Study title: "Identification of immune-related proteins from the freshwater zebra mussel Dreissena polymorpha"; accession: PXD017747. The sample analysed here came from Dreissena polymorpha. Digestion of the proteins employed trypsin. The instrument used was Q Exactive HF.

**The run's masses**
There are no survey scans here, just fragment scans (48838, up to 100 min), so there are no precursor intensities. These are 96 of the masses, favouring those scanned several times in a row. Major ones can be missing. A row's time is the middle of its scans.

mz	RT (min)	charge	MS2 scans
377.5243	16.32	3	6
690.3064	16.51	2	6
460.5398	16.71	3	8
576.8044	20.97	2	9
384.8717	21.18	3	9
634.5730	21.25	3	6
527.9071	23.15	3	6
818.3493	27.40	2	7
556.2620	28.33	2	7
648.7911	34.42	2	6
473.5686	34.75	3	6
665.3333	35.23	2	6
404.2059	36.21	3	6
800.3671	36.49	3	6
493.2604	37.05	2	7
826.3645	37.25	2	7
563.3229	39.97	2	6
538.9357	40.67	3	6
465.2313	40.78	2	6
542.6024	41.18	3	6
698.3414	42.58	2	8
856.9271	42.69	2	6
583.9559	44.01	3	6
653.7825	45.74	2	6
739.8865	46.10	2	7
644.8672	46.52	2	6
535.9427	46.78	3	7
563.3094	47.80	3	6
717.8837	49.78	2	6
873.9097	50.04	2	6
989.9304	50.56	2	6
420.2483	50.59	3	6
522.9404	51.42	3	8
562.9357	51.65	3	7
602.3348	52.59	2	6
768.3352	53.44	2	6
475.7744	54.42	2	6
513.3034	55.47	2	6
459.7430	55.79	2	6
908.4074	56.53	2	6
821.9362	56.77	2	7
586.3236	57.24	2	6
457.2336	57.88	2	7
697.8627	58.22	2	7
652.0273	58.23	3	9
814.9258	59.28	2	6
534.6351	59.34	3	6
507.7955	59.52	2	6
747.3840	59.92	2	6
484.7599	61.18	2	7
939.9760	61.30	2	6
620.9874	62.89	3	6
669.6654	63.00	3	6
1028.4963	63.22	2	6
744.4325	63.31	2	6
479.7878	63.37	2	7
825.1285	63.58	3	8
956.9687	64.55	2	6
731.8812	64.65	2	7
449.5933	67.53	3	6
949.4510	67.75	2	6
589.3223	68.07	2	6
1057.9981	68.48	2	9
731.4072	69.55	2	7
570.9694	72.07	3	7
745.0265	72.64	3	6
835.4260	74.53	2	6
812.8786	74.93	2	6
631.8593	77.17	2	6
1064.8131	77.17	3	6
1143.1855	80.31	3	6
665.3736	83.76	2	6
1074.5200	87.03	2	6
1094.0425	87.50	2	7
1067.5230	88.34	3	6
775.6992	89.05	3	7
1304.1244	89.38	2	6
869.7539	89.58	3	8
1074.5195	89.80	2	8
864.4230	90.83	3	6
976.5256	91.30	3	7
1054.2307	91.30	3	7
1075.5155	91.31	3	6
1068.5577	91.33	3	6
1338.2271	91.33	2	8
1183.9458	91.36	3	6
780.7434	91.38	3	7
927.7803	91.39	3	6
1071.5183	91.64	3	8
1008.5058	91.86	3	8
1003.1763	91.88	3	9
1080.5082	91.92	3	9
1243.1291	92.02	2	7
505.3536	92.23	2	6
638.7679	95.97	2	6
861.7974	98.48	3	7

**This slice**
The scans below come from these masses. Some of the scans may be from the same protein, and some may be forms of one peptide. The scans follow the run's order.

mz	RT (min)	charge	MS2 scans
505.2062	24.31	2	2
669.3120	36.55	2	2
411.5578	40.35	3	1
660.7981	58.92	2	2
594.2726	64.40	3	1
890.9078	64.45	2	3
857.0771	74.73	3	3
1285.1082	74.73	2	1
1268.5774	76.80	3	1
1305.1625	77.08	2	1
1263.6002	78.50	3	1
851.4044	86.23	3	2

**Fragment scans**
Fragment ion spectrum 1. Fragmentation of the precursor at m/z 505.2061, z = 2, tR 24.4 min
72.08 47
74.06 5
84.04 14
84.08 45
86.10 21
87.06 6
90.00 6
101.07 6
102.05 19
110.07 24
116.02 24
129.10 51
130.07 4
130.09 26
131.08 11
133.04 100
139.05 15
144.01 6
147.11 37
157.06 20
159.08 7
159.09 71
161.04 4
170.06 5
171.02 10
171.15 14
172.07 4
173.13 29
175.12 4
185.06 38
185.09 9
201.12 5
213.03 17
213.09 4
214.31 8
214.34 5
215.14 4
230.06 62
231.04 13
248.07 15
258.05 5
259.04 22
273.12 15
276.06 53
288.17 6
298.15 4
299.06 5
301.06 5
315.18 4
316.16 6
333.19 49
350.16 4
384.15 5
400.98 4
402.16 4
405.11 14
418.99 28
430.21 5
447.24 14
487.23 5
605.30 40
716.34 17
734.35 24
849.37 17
Rank 1: C[+57.0215]DETGNWK
Match confidence: 99%
Source protein: Sushi, von Willebrand factor type A, EGF and pentraxin domain-containing protein 1 (DPMN_082738, A0A9D3Y9T2)
Ions assigned: {"74.06": "immonium T", "84.04": "immonium E-18", "84.08": "immonium K-17", "87.06": "immonium N", "102.05": "immonium E", "129.10": "y1-18", "130.09": "y1-17", "131.08": "int. TG-28", "133.04": "a1", "147.11": "y1", "159.08": "int. TG", "159.09": "immonium W", "172.07": "int. GN", "248.07": "a2", "258.05": "b2-18", "273.12": "int. TGN", "276.06": "b2", "315.18": "y2-18", "316.16": "y2-17", "333.19": "y2", "402.16": "int. ETGN", "405.11": "b3", "430.21": "y3-17", "447.24": "y3", "487.23": "y4-17", "605.30": "y5", "716.34": "y6-18", "734.35": "y6", "849.37": "y7"}

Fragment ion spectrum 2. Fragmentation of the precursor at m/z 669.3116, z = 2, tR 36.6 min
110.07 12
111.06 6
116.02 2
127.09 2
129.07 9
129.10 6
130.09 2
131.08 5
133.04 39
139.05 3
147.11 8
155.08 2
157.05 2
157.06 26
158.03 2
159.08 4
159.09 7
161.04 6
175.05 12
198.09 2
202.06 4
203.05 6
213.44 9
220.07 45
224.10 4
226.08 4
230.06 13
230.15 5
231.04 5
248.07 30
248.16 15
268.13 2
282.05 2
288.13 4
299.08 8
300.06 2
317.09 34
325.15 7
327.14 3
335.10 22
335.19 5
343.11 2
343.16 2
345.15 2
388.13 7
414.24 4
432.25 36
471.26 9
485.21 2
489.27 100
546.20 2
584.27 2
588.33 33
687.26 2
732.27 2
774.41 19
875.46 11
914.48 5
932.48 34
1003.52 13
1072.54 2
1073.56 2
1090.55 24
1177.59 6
Rank 1: C[+57.0215]SSAGTWVGPSTK
Match confidence: 99%
Source protein: Sushi, von Willebrand factor type A, EGF and pentraxin domain-containing protein 1 (DPMN_082738, A0A9D3Y9T2)
Ions assigned: {"127.09": "int. GP-28", "129.07": "int. AG", "129.10": "y1-18", "130.09": "y1-17", "131.08": "int. SA-28", "133.04": "a1", "147.11": "y1", "155.08": "int. GP", "159.08": "int. SA", "159.09": "immonium W", "220.07": "a2", "230.06": "b2-18", "230.15": "y2-18", "248.07": "b2", "248.16": "y2", "288.13": "int. TW", "317.09": "b3-18", "327.14": "int. GTW-18", "335.10": "b3", "335.19": "y3", "343.16": "int. GPST", "345.15": "int. GTW", "388.13": "b4-18", "414.24": "y4-18", "432.25": "y4", "471.26": "y5-18", "489.27": "y5", "546.20": "b6-18", "588.33": "y6", "774.41": "y7", "875.46": "y8", "914.48": "y9-18", "932.48": "y9", "1003.52": "y10", "1072.54": "y11-18", "1090.55": "y11", "1177.59": "y12"}

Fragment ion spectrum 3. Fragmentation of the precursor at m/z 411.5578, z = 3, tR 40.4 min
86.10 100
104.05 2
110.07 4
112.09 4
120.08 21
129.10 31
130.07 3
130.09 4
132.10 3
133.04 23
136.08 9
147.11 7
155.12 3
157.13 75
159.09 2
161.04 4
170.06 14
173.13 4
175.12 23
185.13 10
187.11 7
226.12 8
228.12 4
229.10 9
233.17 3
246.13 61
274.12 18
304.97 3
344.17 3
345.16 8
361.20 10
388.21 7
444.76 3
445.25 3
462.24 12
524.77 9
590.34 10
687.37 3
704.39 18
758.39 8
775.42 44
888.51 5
Rank 1: AIC[+57.0215]LANKTWR
Match confidence: 99%
Source protein: Sushi, von Willebrand factor type A, EGF and pentraxin domain-containing protein 1 (DPMN_082738, A0A9D3Y9T2)
Ions assigned: {"86.10": "immonium L/I", "112.09": "immonium R-17", "133.04": "immonium C(cam)", "157.13": "a2", "159.09": "immonium W", "175.12": "y1", "185.13": "b2", "246.13": "int. IC[+57.0215]-28", "274.12": "int. IC[+57.0215]", "344.17": "y2-17", "345.16": "b3", "361.20": "y2", "388.21": "y6^2", "444.76": "y7^2", "462.24": "y3", "524.77": "y8^2", "590.34": "y4", "704.39": "y5", "758.39": "y6-17", "775.42": "y6", "888.51": "y7"}

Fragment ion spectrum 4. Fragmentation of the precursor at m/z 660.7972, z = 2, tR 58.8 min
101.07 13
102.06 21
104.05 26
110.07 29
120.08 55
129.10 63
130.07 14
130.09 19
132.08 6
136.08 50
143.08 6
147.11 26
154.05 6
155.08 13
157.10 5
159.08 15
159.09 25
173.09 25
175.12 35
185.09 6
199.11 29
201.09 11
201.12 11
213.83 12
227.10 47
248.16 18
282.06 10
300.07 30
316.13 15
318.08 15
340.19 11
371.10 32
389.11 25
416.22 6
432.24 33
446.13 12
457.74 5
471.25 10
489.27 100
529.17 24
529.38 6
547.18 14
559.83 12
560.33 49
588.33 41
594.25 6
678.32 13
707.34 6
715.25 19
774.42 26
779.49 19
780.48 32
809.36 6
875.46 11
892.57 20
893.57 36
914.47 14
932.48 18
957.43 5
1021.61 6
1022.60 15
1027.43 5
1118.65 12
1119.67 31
Against scan 2, the neutral mass is about 17.03 Da lighter. Shared peaks include that scan's y1, y2, y4, y5, y6, y7, y8 and y9. Shifted by that mass: that scan's b3 to 318.08.
Rank 1: C[+39.9949]SSAGTWVGPSTK
Match confidence: 70%
Source protein: Sushi, von Willebrand factor type A, EGF and pentraxin domain-containing protein 1 (DPMN_082738, A0A9D3Y9T2), if the peptide is right
Ions assigned: {"129.10": "y1-18", "130.09": "y1-17", "147.11": "y1", "159.09": "immonium W", "248.16": "y2", "300.07": "b3-18", "318.08": "b3", "371.10": "b4-18", "389.11": "b4", "432.24": "y4", "446.13": "b5", "457.74": "y9-18^2", "471.25": "y5-18", "489.27": "y5", "529.17": "b6-18", "547.18": "b6", "588.33": "y6", "715.25": "b7-18", "774.42": "y7", "875.46": "y8", "914.47": "y9-18", "932.48": "y9"}

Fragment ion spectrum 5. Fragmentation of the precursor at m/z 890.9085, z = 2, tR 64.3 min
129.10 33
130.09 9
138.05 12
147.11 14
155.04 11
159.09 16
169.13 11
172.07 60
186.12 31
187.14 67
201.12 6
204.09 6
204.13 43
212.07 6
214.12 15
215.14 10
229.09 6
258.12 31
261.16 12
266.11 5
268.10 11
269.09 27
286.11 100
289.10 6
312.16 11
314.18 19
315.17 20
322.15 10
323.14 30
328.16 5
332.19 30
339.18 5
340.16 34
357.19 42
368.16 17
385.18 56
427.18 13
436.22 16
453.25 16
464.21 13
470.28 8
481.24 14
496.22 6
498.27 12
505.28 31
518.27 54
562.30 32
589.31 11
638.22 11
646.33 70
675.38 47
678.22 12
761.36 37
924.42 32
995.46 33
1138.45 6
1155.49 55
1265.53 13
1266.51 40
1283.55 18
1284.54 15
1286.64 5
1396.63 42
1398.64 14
Rank 1: GNNVLQC[+57.0215]AYDGAWQGK
Match confidence: 99%
Source protein: Sushi, von Willebrand factor type A, EGF and pentraxin domain-containing protein 1 (DPMN_082738, A0A9D3Y9T2)
Ions assigned: {"129.10": "y1-18", "130.09": "y1-17", "147.11": "y1", "155.04": "b2-17", "159.09": "immonium W", "172.07": "b2", "186.12": "y2-18", "204.13": "y2", "214.12": "int. NV", "229.09": "int. NN", "258.12": "a3", "268.10": "b3-18", "269.09": "b3-17", "286.11": "b3", "289.10": "int. QC[+57.0215]", "314.18": "y3-18", "315.17": "y3-17", "328.16": "int. NNV", "332.19": "y3", "357.19": "a4", "368.16": "b4-17", "385.18": "b4", "481.24": "b5-17", "498.27": "b5", "518.27": "y4", "589.31": "y5", "646.33": "y6", "761.36": "y7", "924.42": "y8", "995.46": "y9", "1138.45": "y10-17", "1155.49": "y10", "1265.53": "y11-18", "1266.51": "y11-17", "1283.55": "y11", "1396.63": "y12"}

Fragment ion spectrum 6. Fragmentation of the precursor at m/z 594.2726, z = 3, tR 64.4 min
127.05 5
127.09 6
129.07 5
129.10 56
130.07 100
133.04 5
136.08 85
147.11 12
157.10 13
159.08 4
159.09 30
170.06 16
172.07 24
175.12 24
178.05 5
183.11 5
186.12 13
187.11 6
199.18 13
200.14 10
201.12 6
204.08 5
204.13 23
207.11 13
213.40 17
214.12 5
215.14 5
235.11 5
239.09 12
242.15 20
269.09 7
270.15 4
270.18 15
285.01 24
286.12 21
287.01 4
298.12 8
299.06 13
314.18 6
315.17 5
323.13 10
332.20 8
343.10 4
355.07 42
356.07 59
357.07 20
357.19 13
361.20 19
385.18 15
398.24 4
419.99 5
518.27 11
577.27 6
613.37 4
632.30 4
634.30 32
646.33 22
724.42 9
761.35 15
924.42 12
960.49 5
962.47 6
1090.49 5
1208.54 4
Same neutral mass as scan 5, at another charge and at about the same time. The peaks in common include that scan's b4, y1, y2, y3, y4, y6, y7 and y8.
Rank 1: GNNVLQC[+57.0215]AYDGAWQGK
Match confidence: 99%
Source protein: Sushi, von Willebrand factor type A, EGF and pentraxin domain-containing protein 1 (DPMN_082738, A0A9D3Y9T2)
Ions assigned: {"129.10": "y1-18", "133.04": "immonium C(cam)", "136.08": "immonium Y", "147.11": "y1", "159.09": "immonium W", "172.07": "b2", "186.12": "y2-18", "187.11": "y2-17", "204.13": "y2", "269.09": "b3-17", "286.12": "b3", "314.18": "y3-18", "315.17": "y3-17", "332.20": "y3", "357.19": "a4", "385.18": "b4", "518.27": "y4", "646.33": "y6", "761.35": "y7", "924.42": "y8"}

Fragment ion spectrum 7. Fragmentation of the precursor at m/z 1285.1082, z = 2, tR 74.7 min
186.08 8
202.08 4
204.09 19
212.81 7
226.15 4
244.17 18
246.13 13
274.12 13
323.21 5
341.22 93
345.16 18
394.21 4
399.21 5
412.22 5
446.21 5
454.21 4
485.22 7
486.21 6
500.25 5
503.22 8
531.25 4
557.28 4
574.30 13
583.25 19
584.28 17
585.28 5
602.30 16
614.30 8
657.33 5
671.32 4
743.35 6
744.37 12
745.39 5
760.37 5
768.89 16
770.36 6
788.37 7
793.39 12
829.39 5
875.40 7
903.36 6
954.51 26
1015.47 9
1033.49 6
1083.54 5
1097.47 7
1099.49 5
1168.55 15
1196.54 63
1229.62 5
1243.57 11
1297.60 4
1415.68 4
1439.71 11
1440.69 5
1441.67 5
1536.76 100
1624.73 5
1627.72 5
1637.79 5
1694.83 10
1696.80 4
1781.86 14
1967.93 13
Rank 1: C[+57.0215]LATGVWSGTPPVC[+57.0215]EPISC[+57.0215]GVPPK
Match confidence: 90%
Source protein: Sushi, von Willebrand factor type A, EGF and pentraxin domain-containing protein 1 (DPMN_082738, A0A9D3Y9T2)
Ions assigned: {"226.15": "y2-18", "244.17": "y2", "246.13": "a2", "274.12": "b2", "323.21": "y3-18", "341.22": "y3", "345.16": "b3", "446.21": "b4", "454.21": "int. PPVC[+57.0215]", "485.22": "b5-18", "503.22": "b5", "574.30": "a6", "583.25": "int. PPVC[+57.0215]E", "584.28": "b6-18", "602.30": "b6", "614.30": "int. PISC[+57.0215]GV", "657.33": "y6", "744.37": "y7", "760.37": "y14-17^2", "768.89": "y14^2", "770.36": "b7-18", "788.37": "b7", "875.40": "b8", "954.51": "y9", "1015.47": "b10-18", "1033.49": "b10", "1083.54": "y10", "1243.57": "y11", "1439.71": "y13", "1536.76": "y14", "1637.79": "y15", "1694.83": "y16", "1781.86": "y17", "1967.93": "y18"}

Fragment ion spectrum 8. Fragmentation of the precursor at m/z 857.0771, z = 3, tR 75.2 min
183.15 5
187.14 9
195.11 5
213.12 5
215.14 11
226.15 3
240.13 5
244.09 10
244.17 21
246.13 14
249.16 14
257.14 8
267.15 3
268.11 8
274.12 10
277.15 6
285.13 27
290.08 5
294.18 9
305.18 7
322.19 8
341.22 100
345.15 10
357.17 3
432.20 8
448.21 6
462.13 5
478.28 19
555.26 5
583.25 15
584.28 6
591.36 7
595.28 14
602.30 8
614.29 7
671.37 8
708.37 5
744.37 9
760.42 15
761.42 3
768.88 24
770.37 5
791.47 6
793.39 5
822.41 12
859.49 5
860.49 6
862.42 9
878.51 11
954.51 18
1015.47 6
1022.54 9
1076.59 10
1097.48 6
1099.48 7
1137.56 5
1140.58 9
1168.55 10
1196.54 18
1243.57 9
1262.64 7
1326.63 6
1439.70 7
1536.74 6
The same neutral mass as scan 7, at another charge and at about the same time. Recurring here: scan 7's y2, y3, y7, y9, y11, y13, y14 and y14^2.
Rank 1: C[+57.0215]LATGVWSGTPPVC[+57.0215]EPISC[+57.0215]GVPPK
Match confidence: 90%
Source protein: Sushi, von Willebrand factor type A, EGF and pentraxin domain-containing protein 1 (DPMN_082738, A0A9D3Y9T2)
Ions assigned: {"195.11": "int. PP", "226.15": "y2-18", "244.17": "y2", "246.13": "a2", "249.16": "y5^2", "274.12": "b2", "290.08": "int. C[+57.0215]E", "294.18": "int. PPV", "341.22": "y3", "345.15": "b3", "583.25": "int. PPVC[+57.0215]E", "584.28": "b6-18", "602.30": "b6", "614.29": "int. PISC[+57.0215]GV", "744.37": "y7", "768.88": "y14^2", "770.37": "b7-18", "954.51": "y9", "1015.47": "b10-18", "1243.57": "y11", "1326.63": "b13", "1439.70": "y13", "1536.74": "y14"}

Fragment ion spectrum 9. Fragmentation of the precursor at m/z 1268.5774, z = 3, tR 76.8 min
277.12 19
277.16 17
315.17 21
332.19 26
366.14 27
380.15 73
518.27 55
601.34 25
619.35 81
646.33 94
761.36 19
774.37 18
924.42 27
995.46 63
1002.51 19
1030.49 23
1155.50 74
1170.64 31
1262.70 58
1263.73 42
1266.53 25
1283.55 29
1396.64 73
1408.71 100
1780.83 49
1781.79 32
Rank 1: YLDKVTYM[+15.9949]C[+57.0215]LDAYELKGN[+0.9840]NVLQC[+57.0215]AYDGAWQGK
Match confidence: 35%
Other candidates: YLDKVTYM[+15.9949]C[+57.0215]LDAYELKGNNVLQC[+57.0215]AYDGAWQGK as its M+1 isotope (prob. 35%); YLDKVTYM[+15.9949]C[+57.0215]LDAYELKGNN[+0.9840]VLQC[+57.0215]AYDGAWQGK (prob. 25%)
Source protein: Sushi, von Willebrand factor type A, EGF and pentraxin domain-containing protein 1 (DPMN_082738, A0A9D3Y9T2)
Ions assigned for the leading candidate: {"277.16": "b2", "315.17": "y3-17", "332.19": "y3", "518.27": "y4", "601.34": "b5-18", "619.35": "b5", "646.33": "y6", "761.36": "y7", "924.42": "y8", "995.46": "y9", "1030.49": "b8", "1155.50": "y10", "1266.53": "y11-17", "1283.55": "y11", "1396.64": "y12", "1781.79": "b14"}

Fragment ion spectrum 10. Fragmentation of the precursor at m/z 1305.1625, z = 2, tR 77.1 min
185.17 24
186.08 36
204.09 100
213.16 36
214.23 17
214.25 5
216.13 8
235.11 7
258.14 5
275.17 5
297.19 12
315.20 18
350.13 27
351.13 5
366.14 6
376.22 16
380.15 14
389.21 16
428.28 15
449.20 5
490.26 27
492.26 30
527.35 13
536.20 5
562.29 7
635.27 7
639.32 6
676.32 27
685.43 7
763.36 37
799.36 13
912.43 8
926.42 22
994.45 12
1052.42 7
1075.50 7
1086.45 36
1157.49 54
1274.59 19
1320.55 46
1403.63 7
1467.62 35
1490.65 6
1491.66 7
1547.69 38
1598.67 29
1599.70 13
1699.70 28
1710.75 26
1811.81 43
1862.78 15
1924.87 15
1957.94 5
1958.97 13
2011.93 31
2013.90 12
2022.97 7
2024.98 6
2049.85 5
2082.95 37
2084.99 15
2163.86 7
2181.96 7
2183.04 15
Rank 1: SKVLVASLTYGSEAQYLC[+57.0215]FPGYR
Match confidence: 99%
Source protein: Sushi, von Willebrand factor type A, EGF and pentraxin domain-containing protein 1 (DPMN_082738, A0A9D3Y9T2)
Ions assigned: {"216.13": "b2", "258.14": "int. VAS", "297.19": "b3-18", "315.20": "b3", "428.28": "b4", "492.26": "y4", "527.35": "b5", "639.32": "y5", "685.43": "b7", "799.36": "y6", "912.43": "y7", "1075.50": "y8", "1274.59": "y10", "1403.63": "y11", "1490.65": "y12", "1491.66": "y12+i", "1547.69": "y13", "1710.75": "y14", "1811.81": "y15", "1924.87": "y16", "2011.93": "y17", "2082.95": "y18"}
Likely co-fragmented peptide: VIYADGEYTMFYAC[+57.0215]YSGETNQK [z=2] - b2 213.16, y2 275.17, b3 376.22, y3 389.21, y4 490.26, b5 562.29, y6 676.32, y7 763.36, y8 926.42, y9 1086.45, y10 1157.49, y11 1320.55, y12 1467.62, y13 1598.67, y14 1699.70, y18 2163.86

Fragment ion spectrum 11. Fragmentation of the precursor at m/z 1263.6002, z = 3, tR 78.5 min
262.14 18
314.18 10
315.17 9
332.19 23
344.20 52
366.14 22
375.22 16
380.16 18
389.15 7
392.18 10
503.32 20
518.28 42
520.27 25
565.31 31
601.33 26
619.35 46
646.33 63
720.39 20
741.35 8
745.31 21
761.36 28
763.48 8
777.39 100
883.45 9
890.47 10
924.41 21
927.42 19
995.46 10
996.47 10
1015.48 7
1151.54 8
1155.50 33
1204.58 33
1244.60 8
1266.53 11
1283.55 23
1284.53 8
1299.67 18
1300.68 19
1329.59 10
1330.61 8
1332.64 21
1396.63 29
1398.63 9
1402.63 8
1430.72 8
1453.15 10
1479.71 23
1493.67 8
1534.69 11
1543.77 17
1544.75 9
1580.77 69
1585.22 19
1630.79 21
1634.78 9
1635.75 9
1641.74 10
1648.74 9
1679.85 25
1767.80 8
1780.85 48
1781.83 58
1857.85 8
Rank 1: YLDKVTYMC[+57.0215]LDAYELKGN[+0.9840]NVLQC[+57.0215]AYDGAWQGK as its M+1 isotope
Match confidence: 45%
Other candidates: YLDKVTYMC[+57.0215]LDAYELKGNN[+0.9840]VLQC[+57.0215]AYDGAWQGK as its M+1 isotope (prob. 40%)
Source protein: Sushi, von Willebrand factor type A, EGF and pentraxin domain-containing protein 1 (DPMN_082738, A0A9D3Y9T2)
Ions assigned for the leading candidate: {"314.18": "y3-18", "315.17": "y3-17", "332.19": "y3", "392.18": "b3", "518.28": "y4", "520.27": "b4", "601.33": "b5-18", "619.35": "b5", "646.33": "y6", "720.39": "b6", "761.36": "y7", "883.45": "b7", "924.41": "y8", "995.46": "y9", "996.47": "b8-18", "1155.50": "y10", "1244.60": "b21-17^2", "1266.53": "y11-17", "1283.55": "y11", "1396.63": "y12", "1402.63": "b11", "1453.15": "y25^2", "1534.69": "y26^2", "1585.22": "y27^2", "1635.75": "b28^2"}

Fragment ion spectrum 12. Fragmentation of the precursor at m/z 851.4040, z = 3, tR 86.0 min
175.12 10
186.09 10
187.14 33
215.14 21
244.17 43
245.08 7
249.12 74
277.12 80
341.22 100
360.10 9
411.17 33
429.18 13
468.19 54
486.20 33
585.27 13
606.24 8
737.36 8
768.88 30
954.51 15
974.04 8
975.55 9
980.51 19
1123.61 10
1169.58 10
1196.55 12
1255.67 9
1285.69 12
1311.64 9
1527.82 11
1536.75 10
Rank 1: C[+39.9949]LATGVWSGTPPVC[+57.0215]EPISC[+57.0215]GVPPK
Match confidence: 35%
Source protein: Sushi, von Willebrand factor type A, EGF and pentraxin domain-containing protein 1 (DPMN_082738, A0A9D3Y9T2), if the peptide is right
Ions assigned: {"244.17": "y2", "341.22": "y3", "411.17": "b4-18", "429.18": "b4", "468.19": "b5-18", "486.20": "b5", "585.27": "b6", "768.88": "y14^2", "954.51": "y9", "1536.75": "y14"}

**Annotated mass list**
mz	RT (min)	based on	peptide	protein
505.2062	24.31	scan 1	C[+57.0215]DETGNWK	Sushi, von Willebrand factor type A, EGF and pentraxin domain-containing protein 1 (A0A9D3Y9T2)
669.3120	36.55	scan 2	C[+57.0215]SSAGTWVGPSTK	Sushi, von Willebrand factor type A, EGF and pentraxin domain-containing protein 1 (A0A9D3Y9T2)
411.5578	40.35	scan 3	AIC[+57.0215]LANKTWR	Sushi, von Willebrand factor type A, EGF and pentraxin domain-containing protein 1 (A0A9D3Y9T2)
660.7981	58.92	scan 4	C[+39.9949]SSAGTWVGPSTK (uncertain)	Sushi, von Willebrand factor type A, EGF and pentraxin domain-containing protein 1 (A0A9D3Y9T2), if the peptide is right
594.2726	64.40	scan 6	GNNVLQC[+57.0215]AYDGAWQGK	Sushi, von Willebrand factor type A, EGF and pentraxin domain-containing protein 1 (A0A9D3Y9T2)
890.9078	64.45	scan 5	GNNVLQC[+57.0215]AYDGAWQGK	Sushi, von Willebrand factor type A, EGF and pentraxin domain-containing protein 1 (A0A9D3Y9T2)
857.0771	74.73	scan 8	C[+57.0215]LATGVWSGTPPVC[+57.0215]EPISC[+57.0215]GVPPK	Sushi, von Willebrand factor type A, EGF and pentraxin domain-containing protein 1 (A0A9D3Y9T2)
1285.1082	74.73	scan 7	C[+57.0215]LATGVWSGTPPVC[+57.0215]EPISC[+57.0215]GVPPK	Sushi, von Willebrand factor type A, EGF and pentraxin domain-containing protein 1 (A0A9D3Y9T2)
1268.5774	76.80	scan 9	YLDKVTYM[+15.9949]C[+57.0215]LDAYELKGN[+0.9840]NVLQC[+57.0215]AYDGAWQGK (uncertain)	Sushi, von Willebrand factor type A, EGF and pentraxin domain-containing protein 1 (A0A9D3Y9T2)
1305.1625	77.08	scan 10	SKVLVASLTYGSEAQYLC[+57.0215]FPGYR	Sushi, von Willebrand factor type A, EGF and pentraxin domain-containing protein 1 (A0A9D3Y9T2)
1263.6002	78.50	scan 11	YLDKVTYMC[+57.0215]LDAYELKGN[+0.9840]NVLQC[+57.0215]AYDGAWQGK as its M+1 isotope (uncertain)	Sushi, von Willebrand factor type A, EGF and pentraxin domain-containing protein 1 (A0A9D3Y9T2)
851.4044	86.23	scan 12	C[+39.9949]LATGVWSGTPPVC[+57.0215]EPISC[+57.0215]GVPPK (only a guess)	Sushi, von Willebrand factor type A, EGF and pentraxin domain-containing protein 1 (A0A9D3Y9T2), if the peptide is right

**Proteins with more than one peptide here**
- Scans 1, 2, 3, 5, 6, 7, 8, 9, 10 and 11: 7 peptides of Sushi, von Willebrand factor type A, EGF and pentraxin domain-containing protein 1 (DPMN_082738, A0A9D3Y9T2). These scans cover residues 3035-3057, 3066-3073, 3125-3148, 3161-3192, 3240-3249 and 3302-3314 of its 3661 residues. Scans 4 and 12 may belong here too.